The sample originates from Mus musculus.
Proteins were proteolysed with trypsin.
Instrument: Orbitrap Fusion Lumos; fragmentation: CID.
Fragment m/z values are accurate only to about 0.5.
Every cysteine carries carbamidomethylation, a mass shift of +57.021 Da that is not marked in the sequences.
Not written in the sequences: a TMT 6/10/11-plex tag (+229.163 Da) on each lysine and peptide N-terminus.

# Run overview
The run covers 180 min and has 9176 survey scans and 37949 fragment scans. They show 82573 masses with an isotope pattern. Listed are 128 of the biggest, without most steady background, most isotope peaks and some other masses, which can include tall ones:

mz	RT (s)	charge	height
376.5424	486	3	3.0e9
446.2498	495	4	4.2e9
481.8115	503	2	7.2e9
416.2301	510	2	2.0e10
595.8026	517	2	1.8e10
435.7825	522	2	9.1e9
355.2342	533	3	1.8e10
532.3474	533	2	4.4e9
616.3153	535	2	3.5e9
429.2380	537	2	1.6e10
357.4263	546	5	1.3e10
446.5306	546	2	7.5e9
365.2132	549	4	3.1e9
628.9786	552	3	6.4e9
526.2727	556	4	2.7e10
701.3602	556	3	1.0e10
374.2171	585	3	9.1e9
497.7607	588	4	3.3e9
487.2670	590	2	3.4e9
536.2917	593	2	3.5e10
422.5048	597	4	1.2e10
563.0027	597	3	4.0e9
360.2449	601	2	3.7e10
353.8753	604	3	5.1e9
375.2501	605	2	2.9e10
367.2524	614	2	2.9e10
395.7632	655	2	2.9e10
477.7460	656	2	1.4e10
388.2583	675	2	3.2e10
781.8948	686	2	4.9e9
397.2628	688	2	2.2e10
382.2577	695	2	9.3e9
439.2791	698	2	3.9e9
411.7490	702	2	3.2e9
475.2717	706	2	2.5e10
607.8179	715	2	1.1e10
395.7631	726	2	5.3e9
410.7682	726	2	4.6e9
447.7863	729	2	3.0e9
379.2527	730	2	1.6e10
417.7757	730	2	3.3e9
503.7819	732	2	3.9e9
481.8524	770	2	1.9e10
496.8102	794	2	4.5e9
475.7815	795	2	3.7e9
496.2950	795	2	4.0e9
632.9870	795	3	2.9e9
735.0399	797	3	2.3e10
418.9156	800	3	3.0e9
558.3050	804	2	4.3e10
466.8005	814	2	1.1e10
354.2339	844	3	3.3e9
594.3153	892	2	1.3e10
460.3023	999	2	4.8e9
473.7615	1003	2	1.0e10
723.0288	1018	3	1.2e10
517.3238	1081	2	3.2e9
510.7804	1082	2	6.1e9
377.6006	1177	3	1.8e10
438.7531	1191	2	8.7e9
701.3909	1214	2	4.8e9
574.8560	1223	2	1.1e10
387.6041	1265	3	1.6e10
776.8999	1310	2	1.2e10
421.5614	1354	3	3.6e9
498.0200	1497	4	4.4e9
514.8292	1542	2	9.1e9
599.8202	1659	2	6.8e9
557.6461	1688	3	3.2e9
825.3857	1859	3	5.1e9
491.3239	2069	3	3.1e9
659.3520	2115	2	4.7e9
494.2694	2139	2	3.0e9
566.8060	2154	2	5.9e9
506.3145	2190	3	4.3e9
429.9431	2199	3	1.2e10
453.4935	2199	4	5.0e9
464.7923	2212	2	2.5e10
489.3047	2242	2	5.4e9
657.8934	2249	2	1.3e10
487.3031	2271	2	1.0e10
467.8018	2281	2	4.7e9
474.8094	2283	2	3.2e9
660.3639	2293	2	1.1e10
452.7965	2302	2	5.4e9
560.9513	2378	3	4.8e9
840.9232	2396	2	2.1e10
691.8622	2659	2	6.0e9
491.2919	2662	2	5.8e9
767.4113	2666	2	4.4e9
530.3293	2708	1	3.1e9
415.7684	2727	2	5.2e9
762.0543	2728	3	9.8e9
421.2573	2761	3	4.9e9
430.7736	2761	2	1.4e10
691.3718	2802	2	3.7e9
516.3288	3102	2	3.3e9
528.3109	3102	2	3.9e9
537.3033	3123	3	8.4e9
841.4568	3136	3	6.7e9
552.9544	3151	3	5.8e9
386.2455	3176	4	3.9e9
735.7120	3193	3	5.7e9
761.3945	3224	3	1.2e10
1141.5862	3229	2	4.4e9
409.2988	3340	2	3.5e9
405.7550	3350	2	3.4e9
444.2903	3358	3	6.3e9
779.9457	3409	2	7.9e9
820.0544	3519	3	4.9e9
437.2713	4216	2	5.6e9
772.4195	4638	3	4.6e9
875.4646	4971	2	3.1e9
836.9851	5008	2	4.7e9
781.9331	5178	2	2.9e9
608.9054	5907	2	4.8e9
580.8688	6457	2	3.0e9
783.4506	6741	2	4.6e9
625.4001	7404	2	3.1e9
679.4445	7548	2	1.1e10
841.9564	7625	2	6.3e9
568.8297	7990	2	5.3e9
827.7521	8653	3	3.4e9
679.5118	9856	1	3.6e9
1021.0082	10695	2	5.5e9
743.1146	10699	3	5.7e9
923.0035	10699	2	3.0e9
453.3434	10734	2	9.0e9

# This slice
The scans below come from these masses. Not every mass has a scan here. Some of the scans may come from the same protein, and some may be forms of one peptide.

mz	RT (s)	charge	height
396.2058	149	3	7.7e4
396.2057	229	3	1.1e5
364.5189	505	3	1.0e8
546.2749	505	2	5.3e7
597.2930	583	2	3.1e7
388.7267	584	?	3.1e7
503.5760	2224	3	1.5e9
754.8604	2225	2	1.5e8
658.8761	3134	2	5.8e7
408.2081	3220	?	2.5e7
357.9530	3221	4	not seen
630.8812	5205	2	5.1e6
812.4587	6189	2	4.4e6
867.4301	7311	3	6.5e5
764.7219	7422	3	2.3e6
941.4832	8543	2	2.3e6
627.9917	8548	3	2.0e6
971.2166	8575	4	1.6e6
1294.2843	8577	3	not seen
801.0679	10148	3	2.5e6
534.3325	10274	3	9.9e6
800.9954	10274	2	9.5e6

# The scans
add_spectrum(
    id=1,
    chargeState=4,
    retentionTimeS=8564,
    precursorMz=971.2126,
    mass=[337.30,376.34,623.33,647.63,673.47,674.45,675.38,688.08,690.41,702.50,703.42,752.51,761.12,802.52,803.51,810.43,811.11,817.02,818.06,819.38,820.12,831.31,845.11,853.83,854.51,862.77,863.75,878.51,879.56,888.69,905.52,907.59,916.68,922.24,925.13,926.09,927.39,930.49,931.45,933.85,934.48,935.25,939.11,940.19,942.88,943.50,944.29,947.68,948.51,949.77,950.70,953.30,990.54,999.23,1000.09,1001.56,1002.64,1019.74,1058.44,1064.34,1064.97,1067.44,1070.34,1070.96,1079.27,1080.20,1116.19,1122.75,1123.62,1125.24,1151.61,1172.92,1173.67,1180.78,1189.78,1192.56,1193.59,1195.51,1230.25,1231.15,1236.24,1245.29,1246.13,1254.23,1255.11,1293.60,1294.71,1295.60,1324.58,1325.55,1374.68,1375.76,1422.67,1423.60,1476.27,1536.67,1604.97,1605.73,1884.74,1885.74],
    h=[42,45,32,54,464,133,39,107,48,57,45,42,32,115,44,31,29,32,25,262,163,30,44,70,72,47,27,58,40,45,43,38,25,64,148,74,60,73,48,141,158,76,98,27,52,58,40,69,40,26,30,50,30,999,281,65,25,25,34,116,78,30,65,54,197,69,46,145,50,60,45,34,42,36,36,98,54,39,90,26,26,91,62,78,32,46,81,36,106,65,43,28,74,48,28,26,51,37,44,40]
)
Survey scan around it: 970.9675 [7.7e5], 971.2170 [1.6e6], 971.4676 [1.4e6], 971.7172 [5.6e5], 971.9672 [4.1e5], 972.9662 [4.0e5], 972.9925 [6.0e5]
Peak annotations:
376.34  y1+
673.47  y4+
802.52  y5+
930.49  y6+
1001.56  y7+
1374.68  y10+
688.08  y10++
999.23  y16++
1079.27  y17++
1122.75  y18++
1230.25  y20++
1294.71  y21++
690.41  b5+
878.51  b7+
1192.56  b11+
1422.67  b13+
1536.67  b14+
819.38  b15++
1884.74  b17+
1254.23  b23++
1476.27  b27++
933.85  b17-H2O++
1245.29  b23-H2O++
674.45  y4+ isotope
803.51  y5+ isotope
879.56  b7+ isotope
931.45  y6+ isotope
1002.64  y7+ isotope
1193.59  b11+ isotope
1375.76  y10+ isotope
1423.60  b13+ isotope
1885.74  b17+ isotope
Candidates, best first:
1. GSTSQSTSGGLTENTSCPGPIEEPFEAQEPAEK selected as M+1 (prob. 70%)
2. GSTSQSTSGGLTENTSCPGPIEEPFEAQ[Deamidated]EPAEK (prob. 5%)
3. anything else (prob. 25%)
Source protein: Protein Niban 1 (Niban1, Q3UW53), if the peptide is right

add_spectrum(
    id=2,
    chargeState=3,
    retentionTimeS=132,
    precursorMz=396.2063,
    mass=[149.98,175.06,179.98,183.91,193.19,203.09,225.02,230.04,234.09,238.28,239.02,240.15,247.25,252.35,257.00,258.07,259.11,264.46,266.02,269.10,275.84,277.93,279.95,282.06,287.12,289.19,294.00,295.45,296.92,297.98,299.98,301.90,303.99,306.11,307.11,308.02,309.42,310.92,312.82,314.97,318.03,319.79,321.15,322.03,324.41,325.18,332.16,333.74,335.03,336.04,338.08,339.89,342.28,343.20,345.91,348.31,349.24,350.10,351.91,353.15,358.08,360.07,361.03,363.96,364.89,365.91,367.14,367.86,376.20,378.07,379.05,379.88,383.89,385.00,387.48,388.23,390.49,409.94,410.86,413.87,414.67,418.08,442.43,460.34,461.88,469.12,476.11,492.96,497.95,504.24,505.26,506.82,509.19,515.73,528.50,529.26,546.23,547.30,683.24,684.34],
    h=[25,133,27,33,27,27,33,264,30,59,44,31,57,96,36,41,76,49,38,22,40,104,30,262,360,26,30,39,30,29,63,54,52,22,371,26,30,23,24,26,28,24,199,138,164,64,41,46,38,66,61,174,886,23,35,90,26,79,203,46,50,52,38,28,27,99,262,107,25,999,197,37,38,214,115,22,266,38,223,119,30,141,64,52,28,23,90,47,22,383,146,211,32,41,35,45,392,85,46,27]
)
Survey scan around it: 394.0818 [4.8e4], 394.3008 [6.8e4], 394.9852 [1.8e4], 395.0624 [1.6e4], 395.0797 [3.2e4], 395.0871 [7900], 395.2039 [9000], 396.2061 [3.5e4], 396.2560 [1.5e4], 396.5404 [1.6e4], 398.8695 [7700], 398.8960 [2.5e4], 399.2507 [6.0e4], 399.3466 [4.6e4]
Peak annotations:
175.06  y1+
418.08  y3+
546.23  y4+
683.24  y5+
342.28  y5++
410.86  y6++
367.14  b1+
504.24  b2+
321.15  b3++
506.82  b6++
287.12  y2-NH3+
390.49  parent-H2O+++
505.26  b2+ isotope
547.30  y4+ isotope
Candidates, best first:
1. HHHQNER (prob. 85%)
2. anything else (prob. 15%)
Source protein: Electroneutral sodium bicarbonate exchanger 1 (Slc4a8, Q8JZR6)

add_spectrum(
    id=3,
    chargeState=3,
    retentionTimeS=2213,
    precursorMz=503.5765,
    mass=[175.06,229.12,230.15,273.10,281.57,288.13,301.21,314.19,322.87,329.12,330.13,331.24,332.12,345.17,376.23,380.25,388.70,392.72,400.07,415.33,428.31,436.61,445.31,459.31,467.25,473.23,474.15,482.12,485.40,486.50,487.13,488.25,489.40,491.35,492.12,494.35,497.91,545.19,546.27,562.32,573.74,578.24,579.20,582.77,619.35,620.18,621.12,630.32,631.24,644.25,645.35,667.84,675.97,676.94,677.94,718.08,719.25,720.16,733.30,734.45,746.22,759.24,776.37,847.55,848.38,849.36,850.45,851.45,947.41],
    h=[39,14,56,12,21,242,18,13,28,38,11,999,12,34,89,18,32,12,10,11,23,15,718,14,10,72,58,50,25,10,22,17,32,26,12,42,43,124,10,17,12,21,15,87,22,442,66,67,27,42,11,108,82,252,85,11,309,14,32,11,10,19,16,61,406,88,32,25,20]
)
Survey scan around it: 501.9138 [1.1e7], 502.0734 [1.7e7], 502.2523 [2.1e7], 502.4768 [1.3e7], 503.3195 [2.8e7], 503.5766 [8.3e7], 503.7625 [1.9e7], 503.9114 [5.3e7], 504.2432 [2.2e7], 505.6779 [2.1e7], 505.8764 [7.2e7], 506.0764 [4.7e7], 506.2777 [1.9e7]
Peak annotations:
175.06  y1+
331.24  y2+
491.35  y3+
388.70  y6++
445.31  y7++
582.77  y9++
345.17  b1+
620.18  b3+
733.30  b4+
848.38  b5+
947.41  b6+
667.84  b9++
473.23  y3-H2O+
545.19  y4-NH3+
487.13  b2-H2O+
546.27  y4-NH3+ isotope
621.12  b3+ isotope
734.45  b4+ isotope
849.36  b5+ isotope
Candidates, best first:
1. DCDLDVACRR (prob. 99%)
Source protein: Aldehyde dehydrogenase, dimeric NADP-preferring (Aldh3a1, P47739) (or a close relative)

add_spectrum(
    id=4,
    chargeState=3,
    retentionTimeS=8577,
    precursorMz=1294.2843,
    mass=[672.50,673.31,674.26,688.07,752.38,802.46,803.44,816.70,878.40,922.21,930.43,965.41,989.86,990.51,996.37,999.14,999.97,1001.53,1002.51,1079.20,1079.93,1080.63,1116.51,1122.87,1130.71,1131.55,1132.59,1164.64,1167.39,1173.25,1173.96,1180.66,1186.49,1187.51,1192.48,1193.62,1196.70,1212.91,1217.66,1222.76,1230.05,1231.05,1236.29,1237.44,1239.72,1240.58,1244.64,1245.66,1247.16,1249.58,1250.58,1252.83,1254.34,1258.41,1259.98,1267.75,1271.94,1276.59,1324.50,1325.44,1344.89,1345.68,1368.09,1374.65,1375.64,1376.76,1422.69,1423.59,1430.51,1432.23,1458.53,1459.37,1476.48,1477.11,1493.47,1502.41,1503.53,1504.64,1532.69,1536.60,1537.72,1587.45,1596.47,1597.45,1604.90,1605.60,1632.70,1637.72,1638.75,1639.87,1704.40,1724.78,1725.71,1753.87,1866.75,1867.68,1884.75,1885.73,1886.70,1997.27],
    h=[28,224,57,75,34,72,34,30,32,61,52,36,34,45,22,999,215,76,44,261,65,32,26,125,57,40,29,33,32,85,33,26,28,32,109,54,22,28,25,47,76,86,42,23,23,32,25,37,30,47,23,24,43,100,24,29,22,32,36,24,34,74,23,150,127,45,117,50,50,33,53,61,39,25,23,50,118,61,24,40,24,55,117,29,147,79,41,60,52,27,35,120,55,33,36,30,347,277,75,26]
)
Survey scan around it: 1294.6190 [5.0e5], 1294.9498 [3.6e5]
Peak annotations:
673.31  y4+
802.46  y5+
930.43  y6+
1001.53  y7+
1374.65  y10+
1503.53  y11+
1632.70  y12+
999.14  y16++
1079.20  y17++
1122.87  y18++
1173.25  y19++
1230.05  y20++
1596.47  y28++
878.40  b7+
965.41  b8+
1192.48  b11+
1422.69  b13+
1536.60  b14+
1637.72  b15+
1724.78  b16+
1884.75  b17+
1604.90  b29++
1276.59  b12-NH3+
674.26  y4+ isotope
803.44  y5+ isotope
1002.51  y7+ isotope
1193.62  b11+ isotope
1375.64  y10+ isotope
1423.59  b13+ isotope
1504.64  y11+ isotope
1537.72  b14+ isotope
1638.75  b15+ isotope
1725.71  b16+ isotope
1885.73  b17+ isotope
Candidates, best first:
1. GSTSQSTSGGLTENTSCPGPIEEPFEAQEPAEK (prob. 99%)
Source protein: Protein Niban 1 (Niban1, Q3UW53)

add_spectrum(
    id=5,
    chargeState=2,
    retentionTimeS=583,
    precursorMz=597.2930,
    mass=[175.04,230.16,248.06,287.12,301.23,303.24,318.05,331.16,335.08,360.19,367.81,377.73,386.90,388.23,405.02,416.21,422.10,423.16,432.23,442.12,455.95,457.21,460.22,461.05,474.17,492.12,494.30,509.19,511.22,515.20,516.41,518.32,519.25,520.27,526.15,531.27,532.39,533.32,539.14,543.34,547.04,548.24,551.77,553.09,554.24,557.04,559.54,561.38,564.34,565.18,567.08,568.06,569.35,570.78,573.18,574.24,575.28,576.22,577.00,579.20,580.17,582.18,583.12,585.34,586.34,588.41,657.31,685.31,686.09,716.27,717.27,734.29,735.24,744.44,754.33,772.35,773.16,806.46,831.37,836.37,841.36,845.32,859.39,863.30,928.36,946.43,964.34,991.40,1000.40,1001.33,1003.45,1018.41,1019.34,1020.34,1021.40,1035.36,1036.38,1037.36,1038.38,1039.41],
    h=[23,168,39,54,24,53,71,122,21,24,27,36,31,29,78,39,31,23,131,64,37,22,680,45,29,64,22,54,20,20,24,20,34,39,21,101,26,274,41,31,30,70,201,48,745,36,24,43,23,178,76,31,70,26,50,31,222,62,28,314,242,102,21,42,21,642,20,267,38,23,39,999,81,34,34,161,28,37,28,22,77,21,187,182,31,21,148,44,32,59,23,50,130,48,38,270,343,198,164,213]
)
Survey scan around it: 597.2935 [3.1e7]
Peak annotations:
175.04  y1+
335.08  y2+
422.10  y3+
509.19  y4+
734.29  y6+
863.30  y7+
331.16  b1+
460.22  b2+
685.31  b4+
772.35  b5+
859.39  b6+
1019.34  b7+
318.05  y2-NH3+
492.12  y4-NH3+
716.27  y6-H2O+
717.27  y6-NH3+
845.32  y7-H2O+
442.12  b2-H2O+
754.33  b5-H2O+
841.36  b6-H2O+
1001.33  b7-H2O+
303.24  a1+
432.23  a2+
588.41  parent-H2O++
461.05  b2+ isotope
735.24  y6+ isotope
773.16  b5+ isotope
1020.34  b7+ isotope
Candidates, best first:
1. TEPQSSCR (prob. 99%)
Source protein: Putative E3 ubiquitin-protein ligase UBR7 (Ubr7, Q8BU04)

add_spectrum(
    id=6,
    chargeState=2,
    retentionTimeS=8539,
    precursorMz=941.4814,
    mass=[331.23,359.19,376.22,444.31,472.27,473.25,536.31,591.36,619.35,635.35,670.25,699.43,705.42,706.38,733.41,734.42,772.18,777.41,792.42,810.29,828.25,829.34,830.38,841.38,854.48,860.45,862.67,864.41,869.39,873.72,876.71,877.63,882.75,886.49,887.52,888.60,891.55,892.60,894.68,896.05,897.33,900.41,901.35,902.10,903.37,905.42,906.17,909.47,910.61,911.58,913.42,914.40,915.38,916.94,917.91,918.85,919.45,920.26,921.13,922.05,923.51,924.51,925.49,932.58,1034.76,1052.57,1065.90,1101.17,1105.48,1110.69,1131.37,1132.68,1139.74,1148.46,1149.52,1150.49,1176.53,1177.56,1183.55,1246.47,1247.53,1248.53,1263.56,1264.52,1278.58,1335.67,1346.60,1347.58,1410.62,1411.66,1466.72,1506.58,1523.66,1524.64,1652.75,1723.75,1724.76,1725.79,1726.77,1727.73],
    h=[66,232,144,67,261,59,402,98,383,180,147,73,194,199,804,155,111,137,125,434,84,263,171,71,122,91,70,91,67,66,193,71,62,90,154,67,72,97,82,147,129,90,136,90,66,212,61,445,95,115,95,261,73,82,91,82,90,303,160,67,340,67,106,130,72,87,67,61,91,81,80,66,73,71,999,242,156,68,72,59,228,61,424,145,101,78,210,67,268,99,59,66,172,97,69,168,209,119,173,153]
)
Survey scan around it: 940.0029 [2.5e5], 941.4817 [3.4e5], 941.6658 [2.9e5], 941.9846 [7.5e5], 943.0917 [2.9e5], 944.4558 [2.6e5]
Peak annotations:
376.22  y1+
536.31  y2+
635.35  y3+
706.38  y4+
777.41  y5+
1052.57  y7+
1149.52  y8+
1263.56  y9+
1410.62  y10+
1523.66  y11+
359.19  b1+
472.27  b2+
619.35  b3+
733.41  b4+
830.38  b5+
1105.48  b7+
1176.53  b8+
1247.53  b9+
1346.60  b10+
1506.58  b11+
919.45  y6-H2O+
1246.47  y9-NH3+
331.23  a1+
444.31  a2+
591.36  a3+
705.42  a4+
1148.46  a8+
932.58  parent-H2O++
473.25  b2+ isotope
734.42  b4+ isotope
1150.49  y8+ isotope
1177.56  b8+ isotope
1248.53  b9+ isotope
1264.52  y9+ isotope
1347.58  b10+ isotope
1411.66  y10+ isotope
1524.64  y11+ isotope
Candidates, best first:
1. ELFNPDCAAVCK (prob. 99%)
Source protein: Nuclear receptor ROR-beta (Rorb, Q8R1B8)

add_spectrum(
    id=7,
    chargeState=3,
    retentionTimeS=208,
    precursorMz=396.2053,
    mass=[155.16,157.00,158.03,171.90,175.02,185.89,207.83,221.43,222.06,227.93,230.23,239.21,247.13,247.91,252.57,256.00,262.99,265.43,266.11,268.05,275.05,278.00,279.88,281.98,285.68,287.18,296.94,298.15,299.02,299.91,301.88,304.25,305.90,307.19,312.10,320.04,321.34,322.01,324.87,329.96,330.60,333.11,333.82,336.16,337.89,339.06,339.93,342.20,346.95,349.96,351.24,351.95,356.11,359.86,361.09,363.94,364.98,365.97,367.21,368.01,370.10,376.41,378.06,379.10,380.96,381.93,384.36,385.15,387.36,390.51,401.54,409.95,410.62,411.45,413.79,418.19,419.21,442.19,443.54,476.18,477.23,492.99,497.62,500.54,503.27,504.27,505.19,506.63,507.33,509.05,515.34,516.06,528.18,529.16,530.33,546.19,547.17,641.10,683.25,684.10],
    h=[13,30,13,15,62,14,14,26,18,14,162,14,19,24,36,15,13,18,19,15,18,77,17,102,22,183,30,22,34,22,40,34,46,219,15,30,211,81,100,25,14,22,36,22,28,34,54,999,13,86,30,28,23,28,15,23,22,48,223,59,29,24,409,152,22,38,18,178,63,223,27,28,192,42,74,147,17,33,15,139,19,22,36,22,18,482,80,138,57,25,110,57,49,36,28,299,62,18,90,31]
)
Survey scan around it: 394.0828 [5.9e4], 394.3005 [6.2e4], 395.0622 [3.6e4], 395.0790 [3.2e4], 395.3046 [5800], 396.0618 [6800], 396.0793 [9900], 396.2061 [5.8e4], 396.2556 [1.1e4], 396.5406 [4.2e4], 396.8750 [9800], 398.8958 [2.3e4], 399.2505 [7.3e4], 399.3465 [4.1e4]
The same precursor as scan 2. The peaks in common include that scan's b3++, b6++, y1+, y3+, y4+, y5+, y5++ and y6++.
Peak annotations:
175.02  y1+
418.19  y3+
546.19  y4+
683.25  y5+
342.20  y5++
410.62  y6++
367.21  b1+
504.27  b2+
321.34  b3++
385.15  b4++
506.63  b6++
287.18  y2-NH3+
476.18  a2+
390.51  parent-H2O+++
368.01  b1+ isotope
419.21  y3+ isotope
505.19  b2+ isotope
547.17  y4+ isotope
684.10  y5+ isotope
Candidates, best first:
1. HHHQNER (prob. 90%)
Source protein: Electroneutral sodium bicarbonate exchanger 1 (Slc4a8, Q8JZR6)

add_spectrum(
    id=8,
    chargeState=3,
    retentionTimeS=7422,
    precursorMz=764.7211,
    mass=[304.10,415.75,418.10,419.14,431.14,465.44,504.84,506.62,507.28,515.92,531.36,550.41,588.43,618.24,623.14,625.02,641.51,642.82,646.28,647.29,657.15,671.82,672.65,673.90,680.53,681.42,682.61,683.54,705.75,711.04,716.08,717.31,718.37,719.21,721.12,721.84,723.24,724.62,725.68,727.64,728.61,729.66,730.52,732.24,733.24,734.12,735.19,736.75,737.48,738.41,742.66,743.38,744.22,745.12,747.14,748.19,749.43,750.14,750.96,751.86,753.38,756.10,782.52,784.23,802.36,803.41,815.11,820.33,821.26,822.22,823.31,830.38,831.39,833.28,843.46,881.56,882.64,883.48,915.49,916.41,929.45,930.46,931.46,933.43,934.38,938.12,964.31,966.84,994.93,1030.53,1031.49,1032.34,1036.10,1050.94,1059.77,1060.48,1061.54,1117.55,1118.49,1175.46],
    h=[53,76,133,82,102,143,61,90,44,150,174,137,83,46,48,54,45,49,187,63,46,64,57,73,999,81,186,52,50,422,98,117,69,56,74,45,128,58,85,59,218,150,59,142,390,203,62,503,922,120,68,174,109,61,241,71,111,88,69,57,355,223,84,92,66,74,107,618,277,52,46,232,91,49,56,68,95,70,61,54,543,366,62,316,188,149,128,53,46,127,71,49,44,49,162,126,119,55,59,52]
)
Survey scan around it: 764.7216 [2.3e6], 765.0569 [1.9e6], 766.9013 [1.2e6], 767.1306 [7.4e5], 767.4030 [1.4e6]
Peak annotations:
304.10  y2+
418.10  y3+
646.28  y5+
733.24  y6+
820.33  y7+
933.43  y8+
1175.46  y10+
588.43  y10++
682.61  y12++
717.31  b4+
830.38  b5+
929.45  b6+
1030.53  b7+
1117.55  b8+
680.53  b10++
736.75  b11++
938.12  b15++
994.93  b16++
1059.77  b17++
915.49  y8-H2O+
815.11  b13-H2O++
531.36  y9++ or y4+
647.29  y5+ isotope
718.37  b4+ isotope
734.12  y6+ isotope
821.26  y7+ isotope
831.39  b5+ isotope
930.46  b6+ isotope
934.38  y8+ isotope
1031.49  b7+ isotope
Candidates, best first:
1. TQEELVTSNQLSSDLNER (prob. 99%)
Source protein: Golgin subfamily A member 1 (Golga1, Q9CW79)

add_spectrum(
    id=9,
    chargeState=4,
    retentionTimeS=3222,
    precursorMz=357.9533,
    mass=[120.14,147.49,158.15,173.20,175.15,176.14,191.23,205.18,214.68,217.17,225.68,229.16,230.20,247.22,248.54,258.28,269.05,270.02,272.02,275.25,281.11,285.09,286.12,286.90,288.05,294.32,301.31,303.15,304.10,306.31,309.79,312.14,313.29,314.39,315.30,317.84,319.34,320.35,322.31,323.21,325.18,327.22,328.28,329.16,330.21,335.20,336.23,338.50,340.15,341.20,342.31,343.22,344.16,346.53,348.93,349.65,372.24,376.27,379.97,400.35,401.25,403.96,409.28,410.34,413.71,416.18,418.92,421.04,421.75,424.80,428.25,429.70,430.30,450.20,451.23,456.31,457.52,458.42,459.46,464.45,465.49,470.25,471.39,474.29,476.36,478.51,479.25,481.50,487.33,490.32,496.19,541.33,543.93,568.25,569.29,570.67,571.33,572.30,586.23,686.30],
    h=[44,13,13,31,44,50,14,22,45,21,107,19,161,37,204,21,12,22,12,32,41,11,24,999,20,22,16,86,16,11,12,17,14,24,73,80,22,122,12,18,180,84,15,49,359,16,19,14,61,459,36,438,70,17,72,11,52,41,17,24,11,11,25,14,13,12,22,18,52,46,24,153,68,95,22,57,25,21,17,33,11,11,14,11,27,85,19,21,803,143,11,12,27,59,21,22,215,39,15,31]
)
Peak annotations:
175.15  y1+
303.15  y2+
450.20  y3+
225.68  y3++
372.24  y5++
248.54  y5+++
429.70  y6++
286.90  y6+++
487.33  y7++
325.18  y7+++
343.22  b1+
456.31  b2+
571.33  b3+
686.30  b4+
490.32  b6++
327.22  b6+++
120.14  imm. F
451.23  y3+ isotope
572.30  b3+ isotope
Candidates, best first:
1. IIN[Deamidated]DRHFQR (prob. 99%)
Source protein: Aldehyde dehydrogenase, dimeric NADP-preferring (Aldh3a1, P47739)

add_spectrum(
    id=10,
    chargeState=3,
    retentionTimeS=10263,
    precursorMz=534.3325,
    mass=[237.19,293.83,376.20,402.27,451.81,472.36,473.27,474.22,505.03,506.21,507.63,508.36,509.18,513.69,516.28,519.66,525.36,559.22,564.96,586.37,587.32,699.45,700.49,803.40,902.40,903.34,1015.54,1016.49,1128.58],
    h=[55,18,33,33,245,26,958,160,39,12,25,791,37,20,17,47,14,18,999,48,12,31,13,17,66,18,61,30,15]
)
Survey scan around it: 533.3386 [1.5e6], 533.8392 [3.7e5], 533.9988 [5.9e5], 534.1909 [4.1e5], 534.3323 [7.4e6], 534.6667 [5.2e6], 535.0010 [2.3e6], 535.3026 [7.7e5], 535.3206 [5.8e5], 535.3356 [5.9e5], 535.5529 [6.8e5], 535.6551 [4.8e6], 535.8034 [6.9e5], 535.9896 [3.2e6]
Peak annotations:
376.20  y1+
473.27  y2+
237.19  y2++
586.37  y3+
699.45  y4+
559.22  b3+
803.40  b5+
402.27  b5++
902.40  b6+
451.81  b6++
1015.54  b7+
508.36  b7++
1128.58  b8+
564.96  b8++
474.22  y2+ isotope
587.32  y3+ isotope
700.49  y4+ isotope
903.34  b6+ isotope
1016.49  b7+ isotope
Candidates, best first:
1. NSQPFVLLPK (prob. 98%)
Source protein: Protein Niban 1 (Niban1, Q3UW53)

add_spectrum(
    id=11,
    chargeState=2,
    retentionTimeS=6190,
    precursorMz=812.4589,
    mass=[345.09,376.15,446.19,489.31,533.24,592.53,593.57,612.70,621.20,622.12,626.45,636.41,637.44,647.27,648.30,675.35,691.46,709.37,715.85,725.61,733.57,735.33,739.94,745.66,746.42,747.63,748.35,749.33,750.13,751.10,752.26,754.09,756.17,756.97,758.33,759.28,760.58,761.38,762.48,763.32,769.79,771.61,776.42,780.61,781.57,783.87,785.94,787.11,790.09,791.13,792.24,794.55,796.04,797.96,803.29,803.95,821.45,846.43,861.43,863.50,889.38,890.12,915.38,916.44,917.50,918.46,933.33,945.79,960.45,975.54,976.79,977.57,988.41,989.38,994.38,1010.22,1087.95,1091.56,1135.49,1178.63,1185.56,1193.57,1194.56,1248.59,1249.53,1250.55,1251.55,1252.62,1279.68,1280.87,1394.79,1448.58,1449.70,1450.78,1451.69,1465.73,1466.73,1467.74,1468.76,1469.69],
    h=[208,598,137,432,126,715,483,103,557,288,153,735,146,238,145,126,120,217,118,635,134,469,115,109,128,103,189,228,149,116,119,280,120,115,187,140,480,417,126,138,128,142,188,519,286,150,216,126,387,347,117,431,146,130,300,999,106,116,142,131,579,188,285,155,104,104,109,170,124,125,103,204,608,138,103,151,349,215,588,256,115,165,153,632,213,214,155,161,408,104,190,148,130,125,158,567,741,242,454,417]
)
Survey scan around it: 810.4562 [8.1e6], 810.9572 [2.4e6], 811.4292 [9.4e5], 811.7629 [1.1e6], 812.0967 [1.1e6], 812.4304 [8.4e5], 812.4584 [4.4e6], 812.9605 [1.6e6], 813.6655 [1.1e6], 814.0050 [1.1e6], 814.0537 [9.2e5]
Peak annotations:
376.15  y1+
489.31  y2+
636.41  y3+
735.33  y4+
863.50  y5+
977.57  y6+
1091.56  y7+
1178.63  y8+
1279.68  y9+
345.09  b1+
446.19  b2+
533.24  b3+
647.27  b4+
889.38  b6+
988.41  b7+
1135.49  b8+
1248.59  b9+
861.43  a6+
960.45  a7+ or y6-NH3+
803.29  parent-H2O++
637.44  y3+ isotope
989.38  b7+ isotope
1249.53  b9+ isotope
1280.87  y9+ isotope
Candidates, best first:
1. DTSNNQVFLK (prob. 99%)
Source protein: Fab4201 heavy chain (A0A0M3KL48)

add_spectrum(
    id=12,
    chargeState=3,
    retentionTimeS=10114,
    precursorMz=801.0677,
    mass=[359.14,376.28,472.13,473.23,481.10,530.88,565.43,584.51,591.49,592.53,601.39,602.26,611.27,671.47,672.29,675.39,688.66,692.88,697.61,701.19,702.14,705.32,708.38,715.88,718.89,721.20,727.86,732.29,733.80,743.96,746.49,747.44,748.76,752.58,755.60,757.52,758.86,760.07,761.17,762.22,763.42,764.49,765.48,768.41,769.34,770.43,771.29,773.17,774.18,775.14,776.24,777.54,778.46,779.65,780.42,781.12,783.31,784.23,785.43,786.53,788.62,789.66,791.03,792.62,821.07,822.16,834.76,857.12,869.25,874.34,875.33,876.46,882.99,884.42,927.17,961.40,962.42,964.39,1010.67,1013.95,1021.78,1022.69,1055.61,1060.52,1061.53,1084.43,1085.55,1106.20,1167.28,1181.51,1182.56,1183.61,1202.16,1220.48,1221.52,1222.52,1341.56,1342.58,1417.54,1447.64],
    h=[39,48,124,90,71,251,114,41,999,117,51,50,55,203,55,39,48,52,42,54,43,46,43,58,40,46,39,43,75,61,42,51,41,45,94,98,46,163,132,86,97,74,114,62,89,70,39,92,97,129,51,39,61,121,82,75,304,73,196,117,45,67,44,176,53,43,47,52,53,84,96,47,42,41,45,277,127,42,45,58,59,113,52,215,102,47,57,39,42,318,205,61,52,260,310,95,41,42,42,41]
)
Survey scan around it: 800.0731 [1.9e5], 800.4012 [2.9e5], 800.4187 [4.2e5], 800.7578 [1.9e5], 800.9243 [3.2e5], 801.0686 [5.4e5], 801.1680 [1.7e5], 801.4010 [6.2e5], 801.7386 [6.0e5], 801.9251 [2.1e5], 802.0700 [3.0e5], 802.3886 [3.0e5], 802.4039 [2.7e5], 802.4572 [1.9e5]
Peak annotations:
359.14  y3+
874.34  y7+
1084.43  y9+
1181.51  y10+
591.49  y10++
1341.56  y11+
671.47  y11++
785.43  y13++
961.40  b6+
1060.52  b7+
530.88  b7++
1220.48  b8+
962.42  b6+ isotope
1061.53  b7+ isotope
1182.56  y10+ isotope
1342.58  y11+ isotope
Candidates, best first:
1. VLCETEVCPPLLCQNPSR (prob. 99%)
Source protein: Cysteine-rich motor neuron 1 protein (Crim1, Q9JLL0)

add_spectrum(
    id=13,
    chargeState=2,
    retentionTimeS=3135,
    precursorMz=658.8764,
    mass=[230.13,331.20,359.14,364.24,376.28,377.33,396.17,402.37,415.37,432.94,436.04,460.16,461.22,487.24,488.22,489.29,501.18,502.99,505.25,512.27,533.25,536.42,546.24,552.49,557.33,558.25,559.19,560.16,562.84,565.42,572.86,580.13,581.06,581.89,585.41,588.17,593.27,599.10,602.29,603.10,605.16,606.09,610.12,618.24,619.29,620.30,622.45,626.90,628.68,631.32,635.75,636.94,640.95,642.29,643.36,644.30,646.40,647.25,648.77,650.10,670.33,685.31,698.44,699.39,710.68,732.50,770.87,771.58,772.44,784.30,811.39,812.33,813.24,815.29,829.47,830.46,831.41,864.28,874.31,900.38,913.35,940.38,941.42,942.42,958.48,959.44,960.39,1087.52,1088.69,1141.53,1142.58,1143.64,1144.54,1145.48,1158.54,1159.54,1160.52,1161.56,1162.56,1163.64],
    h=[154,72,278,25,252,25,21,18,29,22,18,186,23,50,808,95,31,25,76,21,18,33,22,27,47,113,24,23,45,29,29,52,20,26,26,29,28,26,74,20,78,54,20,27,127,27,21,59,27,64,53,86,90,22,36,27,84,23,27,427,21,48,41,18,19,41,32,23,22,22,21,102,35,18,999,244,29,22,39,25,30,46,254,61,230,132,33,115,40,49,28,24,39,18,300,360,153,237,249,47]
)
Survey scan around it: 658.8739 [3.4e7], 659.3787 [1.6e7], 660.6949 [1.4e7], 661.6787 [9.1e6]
Peak annotations:
376.28  y1+
505.25  y2+
619.29  y3+
829.47  y5+
958.48  y6+
359.14  b1+
488.22  b2+
698.44  b4+
812.33  b5+
941.42  b6+
487.24  y2-H2O+
602.29  y3-NH3+
811.39  y5-H2O+
331.20  a1+
460.16  a2+
557.33  a3+
670.33  a4+
650.10  parent-H2O++
377.33  y1+ isotope
489.29  b2+ isotope
603.10  y3-NH3+ isotope
620.30  y3+ isotope
699.39  b4+ isotope
813.24  b5+ isotope
830.46  y5+ isotope
942.42  b6+ isotope
959.44  y6+ isotope
Candidates, best first:
1. EEPLNEK (prob. 95%)
Source protein: Mitochondrial inner membrane m-AAA protease component AFG3L2 (Afg3l2, Q8JZQ2)

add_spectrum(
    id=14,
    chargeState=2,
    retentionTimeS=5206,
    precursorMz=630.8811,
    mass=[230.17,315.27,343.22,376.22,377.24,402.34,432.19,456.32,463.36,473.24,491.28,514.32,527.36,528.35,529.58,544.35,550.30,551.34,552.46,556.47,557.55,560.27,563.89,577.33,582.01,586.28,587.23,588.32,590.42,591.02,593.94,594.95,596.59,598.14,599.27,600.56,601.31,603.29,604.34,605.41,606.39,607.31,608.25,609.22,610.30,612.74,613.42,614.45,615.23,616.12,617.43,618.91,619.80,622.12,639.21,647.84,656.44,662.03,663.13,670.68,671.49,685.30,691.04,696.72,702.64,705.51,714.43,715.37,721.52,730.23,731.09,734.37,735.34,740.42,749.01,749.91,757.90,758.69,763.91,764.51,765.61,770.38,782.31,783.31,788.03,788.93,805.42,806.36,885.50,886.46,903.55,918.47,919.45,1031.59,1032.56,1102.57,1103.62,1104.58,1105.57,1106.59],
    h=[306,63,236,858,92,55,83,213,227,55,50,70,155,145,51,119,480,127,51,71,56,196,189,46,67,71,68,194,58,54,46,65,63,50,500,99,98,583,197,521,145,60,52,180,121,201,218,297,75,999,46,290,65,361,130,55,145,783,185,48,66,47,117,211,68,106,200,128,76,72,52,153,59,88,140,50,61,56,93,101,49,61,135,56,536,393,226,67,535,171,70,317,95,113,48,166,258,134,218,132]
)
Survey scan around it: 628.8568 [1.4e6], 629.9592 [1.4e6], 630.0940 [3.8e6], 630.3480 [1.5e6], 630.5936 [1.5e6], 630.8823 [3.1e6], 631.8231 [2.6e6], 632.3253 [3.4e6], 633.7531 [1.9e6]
Peak annotations:
376.22  y1+
491.28  y2+
605.41  y3+
734.37  y4+
805.42  y5+
918.47  y6+
343.22  b1+
456.32  b2+
527.36  b3+
656.44  b4+
770.38  b5+
885.50  b6+
473.24  y2-H2O+
588.32  y3-NH3+
315.27  a1+
622.12  parent-H2O++
377.24  y1+ isotope
606.39  y3+ isotope
735.34  y4+ isotope
806.36  y5+ isotope
886.46  b6+ isotope
919.45  y6+ isotope
Candidates, best first:
1. LLAENDK (prob. 98%)
Source protein: Uveal autoantigen with coiled-coil domains and ankyrin repeats (Uaca, Q8CGB3)

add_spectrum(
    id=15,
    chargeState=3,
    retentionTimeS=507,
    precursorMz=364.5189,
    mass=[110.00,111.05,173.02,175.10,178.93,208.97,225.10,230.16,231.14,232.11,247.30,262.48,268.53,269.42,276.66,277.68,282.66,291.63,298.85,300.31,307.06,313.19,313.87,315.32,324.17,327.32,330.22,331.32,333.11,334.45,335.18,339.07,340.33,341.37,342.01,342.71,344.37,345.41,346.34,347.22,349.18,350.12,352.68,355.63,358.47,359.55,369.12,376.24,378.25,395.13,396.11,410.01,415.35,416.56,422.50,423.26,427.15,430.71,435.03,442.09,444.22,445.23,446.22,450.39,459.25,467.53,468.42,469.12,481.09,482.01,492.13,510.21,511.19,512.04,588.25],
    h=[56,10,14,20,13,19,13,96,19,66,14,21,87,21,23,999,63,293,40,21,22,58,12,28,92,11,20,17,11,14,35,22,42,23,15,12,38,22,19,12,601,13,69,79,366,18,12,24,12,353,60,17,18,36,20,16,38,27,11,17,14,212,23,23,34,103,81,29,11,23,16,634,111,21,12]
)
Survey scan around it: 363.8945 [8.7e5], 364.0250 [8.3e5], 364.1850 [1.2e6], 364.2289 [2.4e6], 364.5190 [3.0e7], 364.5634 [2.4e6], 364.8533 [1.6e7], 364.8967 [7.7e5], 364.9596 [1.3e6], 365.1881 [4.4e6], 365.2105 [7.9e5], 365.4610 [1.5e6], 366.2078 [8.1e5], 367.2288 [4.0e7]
Peak annotations:
175.10  y1+
232.11  y2+
395.13  y3+
510.21  y4+
324.17  y5++
445.23  b2+
291.63  b3++
349.18  b4++
430.71  b5++
459.25  b6++
358.47  parent-H2O+++
110.00  imm. H
396.11  y3+ isotope
446.22  b2+ isotope
511.19  y4+ isotope
Candidates, best first:
1. QSHDYGR (prob. 99%)
Source protein: Aldehyde dehydrogenase, dimeric NADP-preferring (Aldh3a1, P47739)

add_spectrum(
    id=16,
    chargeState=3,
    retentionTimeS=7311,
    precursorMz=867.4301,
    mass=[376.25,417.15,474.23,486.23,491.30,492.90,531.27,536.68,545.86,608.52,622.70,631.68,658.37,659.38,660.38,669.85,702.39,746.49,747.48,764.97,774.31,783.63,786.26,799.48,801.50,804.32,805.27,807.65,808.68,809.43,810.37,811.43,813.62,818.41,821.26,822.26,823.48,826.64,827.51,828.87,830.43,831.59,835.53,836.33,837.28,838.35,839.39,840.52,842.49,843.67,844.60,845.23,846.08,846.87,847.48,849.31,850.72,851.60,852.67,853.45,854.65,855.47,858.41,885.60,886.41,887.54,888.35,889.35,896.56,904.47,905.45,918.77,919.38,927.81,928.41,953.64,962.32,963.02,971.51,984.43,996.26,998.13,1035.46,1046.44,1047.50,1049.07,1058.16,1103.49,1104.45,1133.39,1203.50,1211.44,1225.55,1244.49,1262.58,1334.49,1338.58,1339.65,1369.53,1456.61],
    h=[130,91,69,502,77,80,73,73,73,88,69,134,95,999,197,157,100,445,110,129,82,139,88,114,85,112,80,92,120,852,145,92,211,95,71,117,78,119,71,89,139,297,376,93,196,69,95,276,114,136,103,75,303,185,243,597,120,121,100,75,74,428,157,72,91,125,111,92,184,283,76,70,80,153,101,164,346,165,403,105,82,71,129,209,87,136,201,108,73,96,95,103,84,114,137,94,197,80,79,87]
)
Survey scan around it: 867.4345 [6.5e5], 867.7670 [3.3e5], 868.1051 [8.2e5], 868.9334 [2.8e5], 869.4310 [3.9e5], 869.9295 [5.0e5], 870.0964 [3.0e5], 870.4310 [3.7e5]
Peak annotations:
376.25  y1+
491.30  y2+
659.38  y4+
746.49  y5+
847.48  y6+
904.47  y7+
545.86  y9++
1262.58  y11+
783.63  y13++
896.56  y15++
1058.16  y18++
486.23  b2+
809.43  b5+
1035.46  b7+
1225.55  b8+
1338.58  b9+
849.31  b13++
928.41  b15++
971.51  b16++
474.23  y2-NH3+
830.43  y6-NH3+
622.70  y11-H2O++
962.32  b16-H2O++
660.38  y4+ isotope
747.48  y5+ isotope
810.37  b5+ isotope
905.45  y7+ isotope
1339.65  b9+ isotope
Candidates, best first:
1. QQPPEPEW[Trp->Kynurenin]IGDGEGTSPADK (prob. 90%)
Source protein: ATP-binding cassette sub-family F member 1 (Abcf1, Q6P542)

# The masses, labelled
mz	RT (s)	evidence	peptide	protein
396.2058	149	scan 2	HHHQNER	Slc4a8
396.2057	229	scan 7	HHHQNER	Slc4a8
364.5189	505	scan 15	QSHDYGR	Aldh3a1
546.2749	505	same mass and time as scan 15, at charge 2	QSHDYGR	Aldh3a1
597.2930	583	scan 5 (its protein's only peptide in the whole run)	TEPQSSCR	Ubr7 (rests on one peptide)
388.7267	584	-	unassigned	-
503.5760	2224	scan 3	DCDLDVACRR	Aldh3a1 (or a close relative)
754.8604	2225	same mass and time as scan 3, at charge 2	DCDLDVACRR	Aldh3a1 (or a close relative)
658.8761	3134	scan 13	EEPLNEK	Afg3l2
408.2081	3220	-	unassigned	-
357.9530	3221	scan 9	IIN[Deamidated]DRHFQR	Aldh3a1
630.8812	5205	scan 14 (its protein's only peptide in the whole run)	LLAENDK	Uaca (rests on one peptide)
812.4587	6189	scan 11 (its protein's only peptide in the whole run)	DTSNNQVFLK	Fab4201 heavy chain (A0A0M3KL48) (rests on one peptide)
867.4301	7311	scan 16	QQPPEPEW[Trp->Kynurenin]IGDGEGTSPADK	Abcf1
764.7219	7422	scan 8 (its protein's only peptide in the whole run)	TQEELVTSNQLSSDLNER	Golga1 (rests on one peptide)
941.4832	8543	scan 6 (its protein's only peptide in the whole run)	ELFNPDCAAVCK	Rorb (rests on one peptide)
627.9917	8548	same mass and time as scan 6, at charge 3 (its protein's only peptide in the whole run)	ELFNPDCAAVCK	Rorb (rests on one peptide)
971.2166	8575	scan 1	GSTSQSTSGGLTENTSCPGPIEEPFEAQEPAEK selected as M+1 (uncertain)	Niban1, if the peptide is right
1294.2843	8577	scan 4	GSTSQSTSGGLTENTSCPGPIEEPFEAQEPAEK	Niban1
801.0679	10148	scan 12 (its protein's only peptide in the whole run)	VLCETEVCPPLLCQNPSR	Crim1 (rests on one peptide)
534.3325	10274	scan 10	NSQPFVLLPK	Niban1
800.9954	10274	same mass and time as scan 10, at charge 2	NSQPFVLLPK	Niban1

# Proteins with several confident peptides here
- Scans 3, 9 and 15: 3 peptides of Aldehyde dehydrogenase, dimeric NADP-preferring (Aldh3a1, P47739). These scans cover residues 222-231 and 278-293 of its 453 residues. 1 of the peptides could also come from a close relative.
- Scans 4 and 10: 2 peptides of Protein Niban 1 (Niban1, Q3UW53). These scans cover residues 150-159 and 786-818 of its 926 residues. Scan 1 may belong here too.